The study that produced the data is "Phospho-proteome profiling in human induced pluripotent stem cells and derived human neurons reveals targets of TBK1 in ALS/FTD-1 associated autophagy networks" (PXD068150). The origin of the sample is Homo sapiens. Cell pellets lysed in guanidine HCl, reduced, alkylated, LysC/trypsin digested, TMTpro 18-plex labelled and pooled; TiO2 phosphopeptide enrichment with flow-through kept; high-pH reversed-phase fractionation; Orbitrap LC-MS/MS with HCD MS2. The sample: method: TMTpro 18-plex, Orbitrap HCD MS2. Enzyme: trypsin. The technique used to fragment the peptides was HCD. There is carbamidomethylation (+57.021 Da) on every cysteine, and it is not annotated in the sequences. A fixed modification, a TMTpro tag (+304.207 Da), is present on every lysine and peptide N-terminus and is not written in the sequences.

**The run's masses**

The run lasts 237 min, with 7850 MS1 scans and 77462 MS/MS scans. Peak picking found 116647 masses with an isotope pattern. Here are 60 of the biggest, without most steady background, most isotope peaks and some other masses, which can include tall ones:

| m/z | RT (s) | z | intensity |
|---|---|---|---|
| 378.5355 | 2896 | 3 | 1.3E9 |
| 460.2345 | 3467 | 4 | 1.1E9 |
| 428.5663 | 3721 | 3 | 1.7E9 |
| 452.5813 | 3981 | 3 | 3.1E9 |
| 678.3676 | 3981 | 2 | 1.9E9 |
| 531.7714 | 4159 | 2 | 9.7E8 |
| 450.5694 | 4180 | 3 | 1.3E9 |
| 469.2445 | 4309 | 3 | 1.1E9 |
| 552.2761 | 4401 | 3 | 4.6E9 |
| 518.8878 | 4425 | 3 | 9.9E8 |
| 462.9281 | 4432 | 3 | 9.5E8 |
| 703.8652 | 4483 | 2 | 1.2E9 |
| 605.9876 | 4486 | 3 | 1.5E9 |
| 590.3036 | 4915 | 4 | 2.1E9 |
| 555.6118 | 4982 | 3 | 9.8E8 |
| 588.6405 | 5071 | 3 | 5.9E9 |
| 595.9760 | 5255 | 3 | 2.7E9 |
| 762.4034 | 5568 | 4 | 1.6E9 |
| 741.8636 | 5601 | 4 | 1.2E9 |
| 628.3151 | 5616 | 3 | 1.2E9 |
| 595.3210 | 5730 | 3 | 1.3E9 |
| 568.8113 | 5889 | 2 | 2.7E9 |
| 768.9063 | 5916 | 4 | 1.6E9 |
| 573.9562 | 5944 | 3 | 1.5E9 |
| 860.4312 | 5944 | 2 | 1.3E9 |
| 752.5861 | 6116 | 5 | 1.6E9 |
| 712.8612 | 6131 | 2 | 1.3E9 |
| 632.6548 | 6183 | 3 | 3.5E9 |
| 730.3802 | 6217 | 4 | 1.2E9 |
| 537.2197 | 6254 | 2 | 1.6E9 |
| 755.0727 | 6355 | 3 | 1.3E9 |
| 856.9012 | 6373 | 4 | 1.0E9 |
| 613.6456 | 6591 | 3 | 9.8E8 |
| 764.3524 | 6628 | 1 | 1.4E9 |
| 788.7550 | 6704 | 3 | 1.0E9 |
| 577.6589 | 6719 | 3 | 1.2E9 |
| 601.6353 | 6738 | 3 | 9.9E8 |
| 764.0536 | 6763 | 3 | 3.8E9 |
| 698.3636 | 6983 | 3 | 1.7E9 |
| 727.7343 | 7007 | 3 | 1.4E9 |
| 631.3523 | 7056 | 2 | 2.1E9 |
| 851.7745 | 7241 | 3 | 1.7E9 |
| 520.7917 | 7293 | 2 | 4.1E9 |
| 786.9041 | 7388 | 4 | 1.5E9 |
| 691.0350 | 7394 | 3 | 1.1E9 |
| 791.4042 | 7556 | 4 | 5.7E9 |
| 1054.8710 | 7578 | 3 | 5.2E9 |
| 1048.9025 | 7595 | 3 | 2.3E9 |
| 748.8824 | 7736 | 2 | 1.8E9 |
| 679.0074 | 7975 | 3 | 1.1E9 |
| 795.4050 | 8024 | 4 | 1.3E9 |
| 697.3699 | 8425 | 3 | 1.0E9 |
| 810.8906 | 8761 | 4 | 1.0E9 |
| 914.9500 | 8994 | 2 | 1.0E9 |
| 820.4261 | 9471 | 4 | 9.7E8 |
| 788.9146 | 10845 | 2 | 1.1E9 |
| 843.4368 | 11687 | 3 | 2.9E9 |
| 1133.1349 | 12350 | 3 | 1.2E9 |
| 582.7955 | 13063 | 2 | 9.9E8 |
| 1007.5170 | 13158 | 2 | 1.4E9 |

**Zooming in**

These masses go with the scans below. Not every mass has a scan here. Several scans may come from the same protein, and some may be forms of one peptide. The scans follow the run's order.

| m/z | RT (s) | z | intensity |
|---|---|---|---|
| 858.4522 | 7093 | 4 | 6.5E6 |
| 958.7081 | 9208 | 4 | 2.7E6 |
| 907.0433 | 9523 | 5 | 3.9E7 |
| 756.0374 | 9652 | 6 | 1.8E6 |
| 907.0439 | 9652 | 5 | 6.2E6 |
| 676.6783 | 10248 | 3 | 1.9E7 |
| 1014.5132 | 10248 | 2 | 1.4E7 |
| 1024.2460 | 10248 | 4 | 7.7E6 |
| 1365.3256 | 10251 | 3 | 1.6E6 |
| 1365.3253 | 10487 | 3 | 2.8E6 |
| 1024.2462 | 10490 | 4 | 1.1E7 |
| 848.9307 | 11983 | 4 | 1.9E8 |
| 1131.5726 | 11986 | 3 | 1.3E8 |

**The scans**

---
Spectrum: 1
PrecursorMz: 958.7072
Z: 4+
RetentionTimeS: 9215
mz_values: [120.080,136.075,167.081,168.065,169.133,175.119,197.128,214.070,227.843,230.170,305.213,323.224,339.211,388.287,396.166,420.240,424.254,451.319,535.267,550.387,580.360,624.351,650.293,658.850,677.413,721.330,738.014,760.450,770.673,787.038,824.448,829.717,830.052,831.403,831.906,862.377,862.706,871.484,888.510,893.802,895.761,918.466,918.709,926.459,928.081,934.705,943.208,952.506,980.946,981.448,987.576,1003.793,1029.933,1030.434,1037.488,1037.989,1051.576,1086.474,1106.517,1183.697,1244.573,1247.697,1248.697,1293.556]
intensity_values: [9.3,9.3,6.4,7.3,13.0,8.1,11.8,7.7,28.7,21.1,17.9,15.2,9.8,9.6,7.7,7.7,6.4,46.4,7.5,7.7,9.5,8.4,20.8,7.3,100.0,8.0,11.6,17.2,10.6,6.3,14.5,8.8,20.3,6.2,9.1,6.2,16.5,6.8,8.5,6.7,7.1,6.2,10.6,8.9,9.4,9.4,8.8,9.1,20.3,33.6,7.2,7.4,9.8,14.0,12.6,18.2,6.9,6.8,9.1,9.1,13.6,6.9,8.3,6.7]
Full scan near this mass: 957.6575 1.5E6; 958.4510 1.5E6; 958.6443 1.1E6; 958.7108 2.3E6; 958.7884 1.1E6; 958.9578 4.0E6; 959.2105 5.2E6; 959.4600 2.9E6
Candidate sequences:
1. DDDAYKTEDS(+79.97)DDIHFEPVVQM(+15.99)PEK (prob. 0.85)
2. DDDAYKT(+79.97)EDSDDIHFEPVVQM(+15.99)PEK (prob. 0.15)
The fragments leave the site open.
Source protein: E3 SUMO-protein ligase RanBP2 (RANBP2, P49792) (or a close relative)
Identified fragments for the first candidate:
- 120.080: imm. F
- 136.075: imm. Y
- 169.133: int. PV-CO
- 197.128: int. PV
- 305.213: cleaved tag
- 339.211: y(3)++
- 420.240: b(1)
- 424.254: int. PVVQ
- 451.319: y(1)
- 535.267: b(2)
- 580.360: y(2)
- 624.351: y(8)++
- 650.293: b(3)
- 658.850: b(6)++
- 677.413: y(3)
- 721.330: b(4)
- 760.450: y(4)-CH4SO
- 824.448: y(4)
- 831.403: b(9)++
- 831.906: b(9)++ 13C
- 862.377: b(16)+++
- 862.706: b(16)+++ 13C
- 888.510: y(5)-CH4SO
- 952.506: y(5)
- 980.946: b(12)-H3PO4++
- 981.448: b(12)-H3PO4++ 13C
- 987.576: y(6)-CH4SO
- 1029.933: b(12)++
- 1030.434: b(12)++ 13C
- 1037.488: b(13)-H3PO4++
- 1037.989: b(13)-H3PO4++ 13C
- 1051.576: y(6)
- 1086.474: b(13)++
- 1183.697: y(8)-CH4SO
- 1247.697: y(8)
- 1248.697: y(8) 13C

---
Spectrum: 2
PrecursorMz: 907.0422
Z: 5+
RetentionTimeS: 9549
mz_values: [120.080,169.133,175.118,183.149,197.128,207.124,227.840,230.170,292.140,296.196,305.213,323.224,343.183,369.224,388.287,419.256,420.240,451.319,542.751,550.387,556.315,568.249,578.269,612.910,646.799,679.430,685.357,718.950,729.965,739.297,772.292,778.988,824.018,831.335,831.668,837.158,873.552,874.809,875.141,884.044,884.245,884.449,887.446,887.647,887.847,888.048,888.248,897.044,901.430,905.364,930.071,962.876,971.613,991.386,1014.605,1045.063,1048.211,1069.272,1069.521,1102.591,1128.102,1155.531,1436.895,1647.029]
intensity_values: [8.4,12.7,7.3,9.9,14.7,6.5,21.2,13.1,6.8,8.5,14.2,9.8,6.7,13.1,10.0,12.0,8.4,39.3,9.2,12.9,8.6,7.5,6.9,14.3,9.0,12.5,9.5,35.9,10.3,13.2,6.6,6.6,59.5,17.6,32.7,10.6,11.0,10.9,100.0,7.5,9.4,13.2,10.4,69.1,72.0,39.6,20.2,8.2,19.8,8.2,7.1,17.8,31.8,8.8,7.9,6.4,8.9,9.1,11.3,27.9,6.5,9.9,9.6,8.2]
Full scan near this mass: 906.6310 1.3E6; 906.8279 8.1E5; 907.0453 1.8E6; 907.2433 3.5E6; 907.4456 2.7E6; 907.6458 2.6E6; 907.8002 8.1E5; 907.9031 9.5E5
Candidate sequences:
1. NHETDGGS(+79.97)AHGDDDDDGPHFEPVVPLPDKIEVK (prob. 0.95)
Source protein: E3 SUMO-protein ligase RanBP2 (RANBP2, P49792)
Identified fragments:
- 120.080: imm. F
- 169.133: int. PV-CO
- 197.128: int. PV
- 292.140: int. GPH
- 296.196: int. PVV
- 305.213: cleaved tag
- 343.183: b(3)++
- 419.256: b(1)
- 451.319: y(1)
- 542.751: b(8)-H3PO4++
- 550.387: y(2)
- 556.315: b(2)
- 578.269: b(9)-H3PO4++
- 612.910: y(5)++
- 646.799: b(10)-H3PO4++
- 679.430: y(3)
- 685.357: b(3)
- 718.950: y(7)++
- 824.018: y(9)++
- 837.158: y(17)+++
- 873.552: y(10)++
- 887.446: p-H3PO4^5
- 901.430: b(5)
- 905.364: b(15)-H3PO4++
- 962.876: b(16)-H3PO4++
- 971.613: y(12)++
- 991.386: b(17)-H3PO4++
- 1155.531: b(9)-H3PO4
- 1436.895: y(7)
- 1647.029: y(9)

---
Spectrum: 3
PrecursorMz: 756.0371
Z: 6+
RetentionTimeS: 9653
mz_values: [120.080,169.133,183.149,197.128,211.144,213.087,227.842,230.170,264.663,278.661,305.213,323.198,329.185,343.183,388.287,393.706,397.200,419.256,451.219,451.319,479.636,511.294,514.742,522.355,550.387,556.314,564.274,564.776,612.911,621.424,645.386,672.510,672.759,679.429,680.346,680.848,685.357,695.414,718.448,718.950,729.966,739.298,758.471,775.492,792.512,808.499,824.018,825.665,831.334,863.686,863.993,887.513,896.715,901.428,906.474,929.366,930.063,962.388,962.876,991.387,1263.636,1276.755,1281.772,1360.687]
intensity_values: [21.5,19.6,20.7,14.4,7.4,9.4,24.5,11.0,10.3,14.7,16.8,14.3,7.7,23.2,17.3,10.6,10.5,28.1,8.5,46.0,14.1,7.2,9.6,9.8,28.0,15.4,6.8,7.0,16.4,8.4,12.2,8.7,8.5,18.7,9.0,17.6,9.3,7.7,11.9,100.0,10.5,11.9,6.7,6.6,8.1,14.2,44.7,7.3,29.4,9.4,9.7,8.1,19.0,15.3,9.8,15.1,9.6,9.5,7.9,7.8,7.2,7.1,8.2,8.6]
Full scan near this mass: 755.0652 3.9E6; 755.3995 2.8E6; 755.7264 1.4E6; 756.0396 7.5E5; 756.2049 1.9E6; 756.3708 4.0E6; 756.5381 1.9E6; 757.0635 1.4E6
Same neutral mass as scan 2, at another charge, but 2 min later. Shared peaks include that scan's b(3)++, b(5), y(1), y(2), y(3), y(5)++, y(7)++ and y(9)++.
Candidate sequences:
1. NHETDGGS(+79.97)AHGDDDDDGPHFEPVVPLPDKIEVK (prob. 0.99)
Source protein: E3 SUMO-protein ligase RanBP2 (RANBP2, P49792)
Identified fragments:
- 120.080: imm. F
- 169.133: int. PV-CO
- 183.149: int. PL-CO
- 197.128: int. PV
- 211.144: int. PL
- 213.087: int. PD
- 278.661: b(2)++
- 305.213: cleaved tag
- 343.183: b(3)++
- 393.706: b(4)++
- 419.256: b(1)
- 451.219: b(5)++
- 451.319: y(1)
- 479.636: y(7)+++
- 550.387: y(2)
- 556.314: b(2)
- 612.911: y(5)++
- 645.386: int. PDK
- 679.429: y(3)
- 685.357: b(3)
- 718.950: y(7)++
- 758.471: int. LPDK
- 775.492: y(8)++
- 792.512: y(4)
- 824.018: y(9)++
- 863.993: b(21)+++
- 887.513: int. PDKIE
- 901.428: b(5)
- 929.366: b(23)+++
- 962.388: b(24)+++
- 962.876: b(16)-H3PO4++
- 991.387: b(17)-H3PO4++

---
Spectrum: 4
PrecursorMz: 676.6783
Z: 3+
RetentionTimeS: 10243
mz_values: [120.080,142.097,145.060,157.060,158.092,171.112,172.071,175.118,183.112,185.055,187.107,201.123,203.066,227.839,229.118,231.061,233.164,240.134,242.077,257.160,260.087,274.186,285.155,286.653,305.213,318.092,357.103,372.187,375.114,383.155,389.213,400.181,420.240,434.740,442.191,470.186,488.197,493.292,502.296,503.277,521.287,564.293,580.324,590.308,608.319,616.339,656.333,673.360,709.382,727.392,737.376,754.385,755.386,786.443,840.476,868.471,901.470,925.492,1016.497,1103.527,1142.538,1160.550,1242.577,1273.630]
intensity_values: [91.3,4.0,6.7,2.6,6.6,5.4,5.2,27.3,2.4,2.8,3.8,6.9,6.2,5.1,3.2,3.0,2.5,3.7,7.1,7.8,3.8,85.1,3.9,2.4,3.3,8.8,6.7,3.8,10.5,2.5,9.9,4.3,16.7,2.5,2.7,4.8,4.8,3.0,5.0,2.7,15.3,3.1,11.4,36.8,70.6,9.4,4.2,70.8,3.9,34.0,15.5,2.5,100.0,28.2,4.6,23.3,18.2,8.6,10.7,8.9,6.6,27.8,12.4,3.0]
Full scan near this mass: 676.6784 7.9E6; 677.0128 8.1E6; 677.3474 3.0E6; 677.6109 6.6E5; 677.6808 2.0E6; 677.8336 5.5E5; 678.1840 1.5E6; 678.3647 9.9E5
Candidate sequences:
1. DTSFLGSDDIGNIDVR (prob. 0.99)
Source protein: E3 SUMO-protein ligase RanBP2 (RANBP2, P49792)
Identified fragments:
- 120.080: imm. F
- 145.060: int. GS
- 158.092: y(1)-NH3
- 171.112: int. LG
- 172.071: int. GN
- 175.118: y(1)
- 185.055: int. SD-H2O
- 201.123: int. DI-CO
- 203.066: int. SD
- 229.118: int. DI
- 231.061: int. DD
- 242.077: int. GSD-H2O
- 257.160: y(2)-NH3
- 260.087: int. GSD
- 274.186: y(2)
- 285.155: int. IGN
- 305.213: cleaved tag
- 318.092: int. SDD
- 372.187: y(3)-NH3
- 375.114: int. GSDD
- 389.213: y(3)
- 400.181: int. DIGN
- 420.240: b(1)
- 493.292: a(2)
- 502.296: y(4)
- 503.277: b(2)-H2O
- 521.287: b(2)
- 580.324: a(3)
- 590.308: b(3)-H2O
- 608.319: b(3)
- 616.339: y(5)
- 656.333: y(6)-NH3
- 673.360: y(6)
- 727.392: a(4)
- 737.376: b(4)-H2O
- 755.386: b(4)
- 786.443: y(7)
- 840.476: a(5)
- 868.471: b(5)
- 901.470: y(8)
- 925.492: b(6)
- 1016.497: y(9)
- 1103.527: y(10)
- 1142.538: y(11)-H2O
- 1160.550: y(11)
- 1242.577: b(9)
- 1273.630: y(12)

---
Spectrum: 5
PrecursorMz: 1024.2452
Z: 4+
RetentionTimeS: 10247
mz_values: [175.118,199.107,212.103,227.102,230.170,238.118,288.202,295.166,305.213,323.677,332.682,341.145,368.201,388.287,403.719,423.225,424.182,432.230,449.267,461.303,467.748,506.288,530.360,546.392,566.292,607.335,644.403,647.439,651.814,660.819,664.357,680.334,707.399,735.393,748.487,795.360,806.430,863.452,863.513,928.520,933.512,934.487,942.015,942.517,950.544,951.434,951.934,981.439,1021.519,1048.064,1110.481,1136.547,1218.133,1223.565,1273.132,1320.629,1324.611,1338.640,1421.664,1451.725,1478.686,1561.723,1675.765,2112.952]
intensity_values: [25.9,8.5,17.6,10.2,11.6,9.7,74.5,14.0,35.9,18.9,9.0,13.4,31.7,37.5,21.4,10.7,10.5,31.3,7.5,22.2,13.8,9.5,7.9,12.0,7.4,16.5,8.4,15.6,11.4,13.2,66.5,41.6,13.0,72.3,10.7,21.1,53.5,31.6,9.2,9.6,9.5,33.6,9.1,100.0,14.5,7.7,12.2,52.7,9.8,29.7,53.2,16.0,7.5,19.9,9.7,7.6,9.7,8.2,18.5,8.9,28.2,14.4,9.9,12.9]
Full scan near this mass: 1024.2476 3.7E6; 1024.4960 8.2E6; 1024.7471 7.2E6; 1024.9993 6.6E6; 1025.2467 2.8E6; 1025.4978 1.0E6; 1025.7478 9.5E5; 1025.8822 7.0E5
Candidate sequences:
1. GSGTGAAGASDTTIKPNPENT(+79.97)GPTLEWDNYDLR (prob. 0.99)
Source protein: E3 SUMO-protein ligase RanBP2 (RANBP2, P49792) (or a close relative)
Identified fragments:
- 175.118: y(1)
- 199.107: int. PT
- 212.103: int. PN
- 227.102: int. PE
- 288.202: y(2)
- 305.213: cleaved tag
- 341.145: int. NPE
- 449.267: b(2)
- 506.288: b(3)
- 530.360: int. KP
- 546.392: int. IK
- 566.292: y(4)
- 607.335: b(4)
- 644.403: int. KPN
- 647.439: int. TIK
- 664.357: b(5)
- 680.334: y(5)
- 707.399: a(6)
- 735.393: b(6)
- 748.487: int. TTIK
- 795.360: y(6)
- 806.430: b(7)
- 863.452: b(8)
- 933.512: b(15)-H2O++
- 934.487: b(9)
- 942.517: b(15)++
- 951.434: y(16)-H3PO4++
- 951.934: y(16)-H3PO4++ 13C
- 981.439: y(7)
- 1021.519: b(10)
- 1048.064: b(17)++
- 1110.481: y(8)
- 1136.547: b(11)
- 1218.133: b(20)++
- 1223.565: y(9)
- 1273.132: y(19)-H3PO4++
- 1320.629: b(13)-H2O
- 1324.611: y(10)
- 1338.640: b(13)
- 1421.664: y(11)
- 1451.725: b(14)
- 1478.686: y(12)
- 1561.723: y(13)-H3PO4
- 1675.765: y(14)-H3PO4
- 2112.952: y(18)-H3PO4

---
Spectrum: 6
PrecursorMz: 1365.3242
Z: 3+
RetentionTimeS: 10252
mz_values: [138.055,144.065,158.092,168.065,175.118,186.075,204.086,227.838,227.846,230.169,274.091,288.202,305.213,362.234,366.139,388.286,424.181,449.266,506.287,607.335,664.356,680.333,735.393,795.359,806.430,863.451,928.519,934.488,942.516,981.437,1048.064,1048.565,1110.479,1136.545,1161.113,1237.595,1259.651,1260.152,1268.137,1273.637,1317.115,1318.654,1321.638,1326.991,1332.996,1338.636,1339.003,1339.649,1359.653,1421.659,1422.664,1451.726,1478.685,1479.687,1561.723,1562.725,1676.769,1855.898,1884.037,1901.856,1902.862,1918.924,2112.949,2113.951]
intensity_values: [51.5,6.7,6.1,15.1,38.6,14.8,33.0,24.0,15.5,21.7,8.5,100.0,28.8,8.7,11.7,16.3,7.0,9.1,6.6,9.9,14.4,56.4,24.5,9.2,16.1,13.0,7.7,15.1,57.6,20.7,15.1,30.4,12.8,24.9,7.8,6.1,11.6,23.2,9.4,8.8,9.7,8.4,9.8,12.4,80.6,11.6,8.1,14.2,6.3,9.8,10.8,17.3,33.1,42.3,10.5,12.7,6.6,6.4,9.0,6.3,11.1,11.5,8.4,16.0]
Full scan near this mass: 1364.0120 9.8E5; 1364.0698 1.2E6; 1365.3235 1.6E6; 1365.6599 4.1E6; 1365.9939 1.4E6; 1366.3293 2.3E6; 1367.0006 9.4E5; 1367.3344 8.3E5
Same neutral mass as scan 5, at another charge and at about the same time. Recurring here: that scan's y(1), y(2), y(5), y(6), y(7), y(8), y(11) and y(12).
Candidate sequences:
1. GSGTGAAGASDTTIKPNPENT(+79.97)GPTLEWDNYDLR (prob. 0.99)
Source protein: E3 SUMO-protein ligase RanBP2 (RANBP2, P49792) (or a close relative)
Identified fragments:
- 158.092: y(1)-NH3
- 175.118: y(1)
- 288.202: y(2)
- 305.213: cleaved tag
- 362.234: b(1)
- 449.266: b(2)
- 506.287: b(3)
- 607.335: b(4)
- 664.356: b(5)
- 680.333: y(5)
- 735.393: b(6)
- 795.359: y(6)
- 806.430: b(7)
- 863.451: b(8)
- 934.488: b(9)
- 942.516: b(15)++
- 981.437: y(7)
- 1048.064: b(17)++
- 1048.565: b(17)++ 13C
- 1110.479: y(8)
- 1136.545: b(11)
- 1161.113: b(19)++
- 1237.595: b(12)
- 1259.651: b(21)-H3PO4++
- 1260.152: b(21)-H3PO4++ 13C
- 1338.636: b(13)
- 1339.649: b(13) 13C
- 1359.653: p-NH3+++
- 1421.659: y(11)
- 1422.664: y(11) 13C
- 1451.726: b(14)
- 1478.685: y(12)
- 1479.687: y(12) 13C
- 1561.723: y(13)-H3PO4
- 1562.725: y(13)-H3PO4 13C
- 1884.037: b(15)
- 1901.856: y(16)-H3PO4
- 1902.862: y(16)-H3PO4 13C
- 2112.949: y(18)-H3PO4
- 2113.951: y(18)-H3PO4 13C

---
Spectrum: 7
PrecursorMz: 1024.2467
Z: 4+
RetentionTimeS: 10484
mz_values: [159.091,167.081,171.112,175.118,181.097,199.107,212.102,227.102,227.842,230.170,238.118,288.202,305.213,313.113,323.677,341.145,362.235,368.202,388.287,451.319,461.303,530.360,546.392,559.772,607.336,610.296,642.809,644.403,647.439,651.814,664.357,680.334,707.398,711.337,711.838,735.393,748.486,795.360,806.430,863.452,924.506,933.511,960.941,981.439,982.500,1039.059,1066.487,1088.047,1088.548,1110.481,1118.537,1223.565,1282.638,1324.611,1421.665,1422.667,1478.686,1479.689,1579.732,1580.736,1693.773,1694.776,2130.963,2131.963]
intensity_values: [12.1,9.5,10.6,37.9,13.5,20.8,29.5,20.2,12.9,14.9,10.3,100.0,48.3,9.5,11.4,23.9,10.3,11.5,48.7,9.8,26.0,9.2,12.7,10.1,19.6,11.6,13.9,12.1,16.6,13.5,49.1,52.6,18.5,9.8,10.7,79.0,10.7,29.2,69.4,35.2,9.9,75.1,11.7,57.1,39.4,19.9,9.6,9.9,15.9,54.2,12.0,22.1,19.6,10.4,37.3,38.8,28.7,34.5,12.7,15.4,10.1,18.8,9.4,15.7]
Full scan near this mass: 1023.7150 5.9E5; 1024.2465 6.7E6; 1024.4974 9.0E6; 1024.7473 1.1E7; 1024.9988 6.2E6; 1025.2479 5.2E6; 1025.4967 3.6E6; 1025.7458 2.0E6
The same precursor as scan 5, but 4 min later. A modification may sit on another residue here, which would move the fragments between the two sites. Shared peaks include that scan's y(5), y(6), y(7), y(8), y(9), y(10), y(11) and y(12).
Candidate sequences:
1. GSGTGAAGAS(+79.97)DTTIKPNPENTGPTLEWDNYDLR (prob. 0.90)
2. GSGTGAAGASDT(+79.97)TIKPNPENTGPTLEWDNYDLR (prob. 0.05)
The fragments leave the site open.
Source protein: E3 SUMO-protein ligase RanBP2 (RANBP2, P49792) (or a close relative)
Identified fragments for the first candidate:
- 159.091: imm. W
- 171.112: int. PT-CO
- 175.118: y(1)
- 181.097: int. PT-H2O
- 199.107: int. PT
- 212.102: int. PN
- 227.102: int. PE
- 288.202: y(2)
- 305.213: cleaved tag
- 341.145: int. NPE
- 362.235: b(1)
- 530.360: int. KP
- 546.392: int. IK
- 607.336: b(4)
- 644.403: int. KPN
- 647.439: int. TIK
- 664.357: b(5)
- 680.334: y(5)
- 707.398: a(6)
- 711.337: y(11)++
- 711.838: y(11)++ 13C
- 735.393: b(6)
- 748.486: int. TTIK
- 795.360: y(6)
- 806.430: b(7)
- 863.452: b(8)
- 933.511: b(15)-H3PO4++
- 981.439: y(7)
- 982.500: b(15)++
- 1039.059: b(17)-H3PO4++
- 1088.047: b(17)++
- 1088.548: b(17)++ 13C
- 1110.481: y(8)
- 1118.537: b(11)-H3PO4
- 1223.565: y(9)
- 1324.611: y(10)
- 1421.665: y(11)
- 1422.667: y(11) 13C
- 1478.686: y(12)
- 1479.689: y(12) 13C
- 1579.732: y(13)
- 1580.736: y(24)++
- 1693.773: y(14)
- 1694.776: y(14) 13C
- 2130.963: y(18)
- 2131.963: y(18) 13C

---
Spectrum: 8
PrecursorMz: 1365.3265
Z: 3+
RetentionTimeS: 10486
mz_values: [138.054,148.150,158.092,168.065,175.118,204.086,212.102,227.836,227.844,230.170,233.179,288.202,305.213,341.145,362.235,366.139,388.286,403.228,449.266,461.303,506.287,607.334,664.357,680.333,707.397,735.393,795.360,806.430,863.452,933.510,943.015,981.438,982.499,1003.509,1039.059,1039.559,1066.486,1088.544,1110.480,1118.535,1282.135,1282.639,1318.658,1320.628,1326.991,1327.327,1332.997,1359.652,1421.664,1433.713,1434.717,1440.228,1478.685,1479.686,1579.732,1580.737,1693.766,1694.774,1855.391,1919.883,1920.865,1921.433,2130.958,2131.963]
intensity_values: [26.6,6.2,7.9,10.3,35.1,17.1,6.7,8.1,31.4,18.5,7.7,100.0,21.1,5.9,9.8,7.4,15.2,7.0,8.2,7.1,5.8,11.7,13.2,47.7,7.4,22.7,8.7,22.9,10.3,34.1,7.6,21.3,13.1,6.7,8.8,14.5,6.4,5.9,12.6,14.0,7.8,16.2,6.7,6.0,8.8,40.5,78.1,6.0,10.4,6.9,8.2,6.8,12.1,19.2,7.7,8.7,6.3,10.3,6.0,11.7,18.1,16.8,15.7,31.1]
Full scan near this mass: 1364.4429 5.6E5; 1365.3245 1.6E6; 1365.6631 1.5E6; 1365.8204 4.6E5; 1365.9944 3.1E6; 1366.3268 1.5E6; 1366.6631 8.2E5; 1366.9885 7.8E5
Same neutral mass as scan 7, in a different charge state and at about the same time. Shared peaks include that scan's y(7), y(8), y(11), y(12), y(13), y(14), y(18) and y(24)++.
Candidate sequences:
1. GSGTGAAGAS(+79.97)DTTIKPNPENTGPTLEWDNYDLR (prob. 0.70)
2. GSGTGAAGASDTT(+79.97)IKPNPENTGPTLEWDNYDLR (prob. 0.15)
3. GSGTGAAGASDT(+79.97)TIKPNPENTGPTLEWDNYDLR (prob. 0.15)
The fragments leave the site open.
Source protein: E3 SUMO-protein ligase RanBP2 (RANBP2, P49792) (or a close relative)
Identified fragments for the first candidate:
- 158.092: y(1)-NH3
- 175.118: y(1)
- 212.102: int. PN
- 288.202: y(2)
- 305.213: cleaved tag
- 341.145: int. NPE
- 362.235: b(1)
- 403.228: y(3)
- 449.266: b(2)
- 506.287: b(3)
- 607.334: b(4)
- 664.357: b(5)
- 680.333: y(5)
- 707.397: a(6)
- 735.393: b(6)
- 795.360: y(6)
- 806.430: b(7)
- 863.452: b(8)
- 933.510: b(15)-H3PO4++
- 981.438: y(7)
- 982.499: b(15)++
- 1003.509: b(10)-H3PO4
- 1039.059: b(17)-H3PO4++
- 1039.559: b(17)-H3PO4++ 13C
- 1110.480: y(8)
- 1118.535: b(11)-H3PO4
- 1282.135: y(19)++
- 1282.639: y(19)++ 13C
- 1320.628: b(13)-H3PO4
- 1359.652: p-NH3+++
- 1421.664: y(11)
- 1433.713: b(14)-H3PO4
- 1434.717: b(14)-H3PO4 13C
- 1478.685: y(12)
- 1479.686: y(12) 13C
- 1579.732: y(13)
- 1580.737: y(24)++
- 1693.766: y(14)
- 1694.774: y(14) 13C
- 1919.883: y(16)
- 2130.958: y(18)
- 2131.963: y(18) 13C

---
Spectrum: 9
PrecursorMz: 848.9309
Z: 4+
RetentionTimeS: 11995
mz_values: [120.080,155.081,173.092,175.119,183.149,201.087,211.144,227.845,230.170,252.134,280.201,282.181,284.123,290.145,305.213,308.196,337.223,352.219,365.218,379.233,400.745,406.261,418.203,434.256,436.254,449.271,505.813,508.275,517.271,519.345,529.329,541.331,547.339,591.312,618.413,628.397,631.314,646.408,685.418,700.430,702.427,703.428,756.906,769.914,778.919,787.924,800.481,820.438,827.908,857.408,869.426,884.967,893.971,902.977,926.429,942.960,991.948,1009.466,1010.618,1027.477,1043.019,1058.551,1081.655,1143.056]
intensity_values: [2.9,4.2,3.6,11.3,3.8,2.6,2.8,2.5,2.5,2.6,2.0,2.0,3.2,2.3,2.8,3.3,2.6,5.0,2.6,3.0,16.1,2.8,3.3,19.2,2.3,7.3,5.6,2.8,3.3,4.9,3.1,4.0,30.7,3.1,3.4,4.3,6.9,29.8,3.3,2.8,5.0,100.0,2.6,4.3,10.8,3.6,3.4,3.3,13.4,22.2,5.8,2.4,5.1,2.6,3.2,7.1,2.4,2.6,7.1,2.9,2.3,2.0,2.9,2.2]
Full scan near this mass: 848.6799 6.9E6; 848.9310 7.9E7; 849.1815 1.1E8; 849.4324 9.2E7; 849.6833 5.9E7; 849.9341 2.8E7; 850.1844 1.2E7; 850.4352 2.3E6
Candidate sequences:
1. ELVGPPLAETVFT(+79.97)PKTS(+79.97)PENVQDR (prob. 0.95)
Source protein: E3 SUMO-protein ligase RanBP2 (RANBP2, P49792)
Identified fragments:
- 120.080: imm. F
- 155.081: int. GP
- 173.092: int. AE-CO
- 175.119: y(1)
- 183.149: int. PL-CO
- 201.087: int. AE
- 211.144: int. PL
- 252.134: int. GPP
- 282.181: int. PLA
- 290.145: y(2)
- 305.213: cleaved tag
- 308.196: int. PPL
- 365.218: int. GPPL
- 379.233: int. PPLA
- 406.261: a(1)
- 418.203: y(3)
- 434.256: b(1)
- 508.275: int. PPLAE
- 517.271: y(4)
- 519.345: a(2)
- 529.329: b(2)-H2O
- 547.339: b(2)
- 618.413: a(3)
- 628.397: b(3)-H2O
- 631.314: y(5)
- 646.408: b(3)
- 685.418: b(4)-H2O
- 703.428: b(4)
- 778.919: y(11)-H3PO4++
- 800.481: b(5)
- 827.908: y(11)++
- 857.408: y(7)
- 869.426: y(12)-H3PO4++
- 926.429: y(8)-H3PO4
- 942.960: y(13)-H3PO4++
- 991.948: y(13)++
- 1010.618: b(7)
- 1027.477: y(9)-H3PO4
- 1043.019: y(15)-H3PO4++
- 1081.655: b(8)
- 1143.056: y(17)-H3PO4++

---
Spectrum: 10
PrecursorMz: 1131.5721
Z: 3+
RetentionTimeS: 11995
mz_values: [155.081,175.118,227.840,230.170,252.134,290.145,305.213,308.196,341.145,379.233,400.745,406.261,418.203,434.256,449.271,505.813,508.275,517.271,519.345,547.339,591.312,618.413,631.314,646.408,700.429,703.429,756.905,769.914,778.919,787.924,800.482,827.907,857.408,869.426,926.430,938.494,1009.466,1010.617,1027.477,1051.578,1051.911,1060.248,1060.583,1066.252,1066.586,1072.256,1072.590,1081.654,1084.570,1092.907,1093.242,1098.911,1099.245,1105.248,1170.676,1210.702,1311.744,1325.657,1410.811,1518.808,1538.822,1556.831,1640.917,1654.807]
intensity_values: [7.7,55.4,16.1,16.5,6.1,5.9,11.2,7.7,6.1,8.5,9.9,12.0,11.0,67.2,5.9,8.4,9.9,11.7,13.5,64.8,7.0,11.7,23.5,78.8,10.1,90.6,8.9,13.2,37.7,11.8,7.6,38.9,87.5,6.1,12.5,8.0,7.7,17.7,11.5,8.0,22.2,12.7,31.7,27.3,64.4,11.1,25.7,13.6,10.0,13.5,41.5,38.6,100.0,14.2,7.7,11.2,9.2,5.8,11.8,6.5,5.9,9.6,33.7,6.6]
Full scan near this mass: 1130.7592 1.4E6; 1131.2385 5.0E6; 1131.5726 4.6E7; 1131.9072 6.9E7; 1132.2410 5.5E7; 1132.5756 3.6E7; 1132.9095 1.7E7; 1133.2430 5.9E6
The same neutral mass as scan 9, in a different charge state and at about the same time. Shared peaks include that scan's b(8), y(1), y(2), y(3), y(4), y(5), y(7) and y(11)++.
Candidate sequences:
1. ELVGPPLAETVFT(+79.97)PKTS(+79.97)PENVQDR (prob. 0.98)
Source protein: E3 SUMO-protein ligase RanBP2 (RANBP2, P49792)
Identified fragments:
- 155.081: int. GP
- 175.118: y(1)
- 252.134: int. GPP
- 290.145: y(2)
- 305.213: cleaved tag
- 308.196: int. PPL
- 341.145: int. PEN
- 379.233: int. PPLA
- 406.261: a(1)
- 418.203: y(3)
- 434.256: b(1)
- 508.275: int. PPLAE
- 517.271: y(4)
- 519.345: a(2)
- 547.339: b(2)
- 618.413: a(3)
- 631.314: y(5)
- 646.408: b(3)
- 703.429: b(4)
- 778.919: y(11)-H3PO4++
- 800.482: b(5)
- 827.907: y(11)++
- 857.408: y(7)
- 869.426: y(12)-H3PO4++
- 926.430: y(8)-H3PO4
- 1010.617: b(7)
- 1027.477: y(9)-H3PO4
- 1081.654: b(8)
- 1098.911: p-H3PO4+++
- 1099.245: p-H3PO4+++ 13C
- 1210.702: b(9)
- 1311.744: b(10)
- 1410.811: b(11)
- 1556.831: y(11)-H3PO4
- 1640.917: b(13)-H3PO4
- 1654.807: y(11)

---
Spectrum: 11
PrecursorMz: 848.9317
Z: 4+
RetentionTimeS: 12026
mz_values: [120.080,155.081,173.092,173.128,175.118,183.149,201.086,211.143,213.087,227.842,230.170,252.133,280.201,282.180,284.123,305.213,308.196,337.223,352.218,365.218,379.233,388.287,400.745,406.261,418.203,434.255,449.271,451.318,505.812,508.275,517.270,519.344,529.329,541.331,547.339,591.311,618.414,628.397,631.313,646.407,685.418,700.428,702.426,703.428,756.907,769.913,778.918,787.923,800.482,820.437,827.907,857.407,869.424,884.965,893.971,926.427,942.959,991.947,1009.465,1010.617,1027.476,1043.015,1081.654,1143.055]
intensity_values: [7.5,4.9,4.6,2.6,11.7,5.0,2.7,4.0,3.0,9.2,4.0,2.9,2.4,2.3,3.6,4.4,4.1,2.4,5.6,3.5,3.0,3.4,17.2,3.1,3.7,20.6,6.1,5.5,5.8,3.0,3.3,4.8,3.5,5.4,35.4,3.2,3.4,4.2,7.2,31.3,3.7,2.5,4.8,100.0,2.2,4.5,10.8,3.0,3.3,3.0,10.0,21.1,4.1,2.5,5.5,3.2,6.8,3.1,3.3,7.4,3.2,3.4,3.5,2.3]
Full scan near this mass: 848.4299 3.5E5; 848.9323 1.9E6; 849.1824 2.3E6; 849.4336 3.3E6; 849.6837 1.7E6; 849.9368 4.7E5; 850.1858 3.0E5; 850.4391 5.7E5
The same precursor as scan 9. Shared peaks include that scan's b(8), y(1), y(3), y(4), y(5), y(7), y(11)++ and y(13)++.
Candidate sequences:
1. ELVGPPLAETVFT(+79.97)PKTS(+79.97)PENVQDR (prob. 0.95)
Source protein: E3 SUMO-protein ligase RanBP2 (RANBP2, P49792)
Identified fragments:
- 120.080: imm. F
- 155.081: int. GP
- 173.092: int. AE-CO
- 175.118: y(1)
- 183.149: int. PL-CO
- 201.086: int. AE
- 211.143: int. PL
- 252.133: int. GPP
- 282.180: int. PLA
- 305.213: cleaved tag
- 308.196: int. PPL
- 365.218: int. GPPL
- 379.233: int. PPLA
- 406.261: a(1)
- 418.203: y(3)
- 434.255: b(1)
- 508.275: int. PPLAE
- 517.270: y(4)
- 519.344: a(2)
- 529.329: b(2)-H2O
- 547.339: b(2)
- 618.414: a(3)
- 628.397: b(3)-H2O
- 631.313: y(5)
- 646.407: b(3)
- 685.418: b(4)-H2O
- 703.428: b(4)
- 778.918: y(11)-H3PO4++
- 800.482: b(5)
- 827.907: y(11)++
- 857.407: y(7)
- 869.424: y(12)-H3PO4++
- 926.427: y(8)-H3PO4
- 942.959: y(13)-H3PO4++
- 991.947: y(13)++
- 1010.617: b(7)
- 1027.476: y(9)-H3PO4
- 1043.015: y(15)-H3PO4++
- 1081.654: b(8)
- 1143.055: y(17)-H3PO4++

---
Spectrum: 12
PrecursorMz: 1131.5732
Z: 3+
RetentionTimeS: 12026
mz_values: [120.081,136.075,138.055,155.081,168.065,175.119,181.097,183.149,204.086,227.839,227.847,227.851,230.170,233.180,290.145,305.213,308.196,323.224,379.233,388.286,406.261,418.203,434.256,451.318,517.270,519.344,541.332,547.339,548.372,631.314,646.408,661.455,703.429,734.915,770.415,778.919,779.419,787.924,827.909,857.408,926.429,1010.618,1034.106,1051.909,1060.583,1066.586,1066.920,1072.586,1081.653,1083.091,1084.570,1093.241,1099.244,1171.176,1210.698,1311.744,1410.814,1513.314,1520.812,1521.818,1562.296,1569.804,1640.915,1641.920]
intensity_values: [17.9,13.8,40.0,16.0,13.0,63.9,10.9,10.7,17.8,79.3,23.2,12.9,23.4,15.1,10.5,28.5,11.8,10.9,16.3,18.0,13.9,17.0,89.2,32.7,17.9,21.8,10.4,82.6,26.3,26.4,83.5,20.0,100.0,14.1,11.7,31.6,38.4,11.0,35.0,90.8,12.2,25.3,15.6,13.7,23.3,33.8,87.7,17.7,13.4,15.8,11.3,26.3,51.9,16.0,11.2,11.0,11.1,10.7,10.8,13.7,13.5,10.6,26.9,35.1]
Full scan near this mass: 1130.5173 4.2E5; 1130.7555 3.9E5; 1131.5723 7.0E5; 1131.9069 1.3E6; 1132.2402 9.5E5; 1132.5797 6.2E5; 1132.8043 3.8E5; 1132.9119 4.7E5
The same neutral mass as scan 11, in a different charge state and at about the same time. Shared peaks include scan 11's b(7), b(8), y(1), y(3), y(4), y(5), y(7) and y(11)++.
Candidate sequences:
1. ELVGPPLAETVFT(+79.97)PKTS(+79.97)PENVQDR (prob. 0.98)
Source protein: E3 SUMO-protein ligase RanBP2 (RANBP2, P49792)
Identified fragments:
- 120.081: imm. F
- 155.081: int. GP
- 175.119: y(1)
- 290.145: y(2)
- 305.213: cleaved tag
- 308.196: int. PPL
- 379.233: int. PPLA
- 406.261: a(1)
- 418.203: y(3)
- 434.256: b(1)
- 517.270: y(4)
- 519.344: a(2)
- 547.339: b(2)
- 631.314: y(5)
- 646.408: b(3)
- 703.429: b(4)
- 778.919: y(11)-H3PO4++
- 779.419: y(11)-H3PO4++ 13C
- 827.909: y(11)++
- 857.408: y(7)
- 926.429: y(8)-H3PO4
- 1010.618: b(7)
- 1081.653: b(8)
- 1210.698: b(9)
- 1311.744: b(10)
- 1410.814: b(11)
- 1640.915: b(13)-H3PO4
- 1641.920: b(13)-H3PO4 13C

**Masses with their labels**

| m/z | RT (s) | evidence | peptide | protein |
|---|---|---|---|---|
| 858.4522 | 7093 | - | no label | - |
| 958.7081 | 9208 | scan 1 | DDDAYKTEDS(+79.97)DDIHFEPVVQM(+15.99)PEK (site uncertain) | RANBP2 (or a close relative) |
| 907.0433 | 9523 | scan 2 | NHETDGGS(+79.97)AHGDDDDDGPHFEPVVPLPDKIEVK | RANBP2 |
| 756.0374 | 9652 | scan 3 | NHETDGGS(+79.97)AHGDDDDDGPHFEPVVPLPDKIEVK | RANBP2 |
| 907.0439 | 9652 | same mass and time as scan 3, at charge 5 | NHETDGGS(+79.97)AHGDDDDDGPHFEPVVPLPDKIEVK | RANBP2 |
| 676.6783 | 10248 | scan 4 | DTSFLGSDDIGNIDVR | RANBP2 |
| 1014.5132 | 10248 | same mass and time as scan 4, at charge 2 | DTSFLGSDDIGNIDVR | RANBP2 |
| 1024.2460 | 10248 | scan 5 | GSGTGAAGASDTTIKPNPENT(+79.97)GPTLEWDNYDLR | RANBP2 (or a close relative) |
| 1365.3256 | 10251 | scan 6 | GSGTGAAGASDTTIKPNPENT(+79.97)GPTLEWDNYDLR | RANBP2 (or a close relative) |
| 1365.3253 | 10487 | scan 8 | GSGTGAAGAS(+79.97)DTTIKPNPENTGPTLEWDNYDLR (site uncertain) | RANBP2 (or a close relative) |
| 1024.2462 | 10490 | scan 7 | GSGTGAAGAS(+79.97)DTTIKPNPENTGPTLEWDNYDLR (site uncertain) | RANBP2 (or a close relative) |
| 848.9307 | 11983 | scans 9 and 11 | ELVGPPLAETVFT(+79.97)PKTS(+79.97)PENVQDR | RANBP2 |
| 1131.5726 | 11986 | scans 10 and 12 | ELVGPPLAETVFT(+79.97)PKTS(+79.97)PENVQDR | RANBP2 |

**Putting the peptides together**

- Scans 1, 2, 3, 4, 5, 6, 7, 8, 9, 10, 11 and 12: 5 peptides of E3 SUMO-protein ligase RanBP2 (RANBP2, P49792). These scans cover residues 397-412, 1153-1185, 1384-1407, 1999-2022 and 2198-2230 of its 3224 residues. 2 of the peptides could also come from a close relative.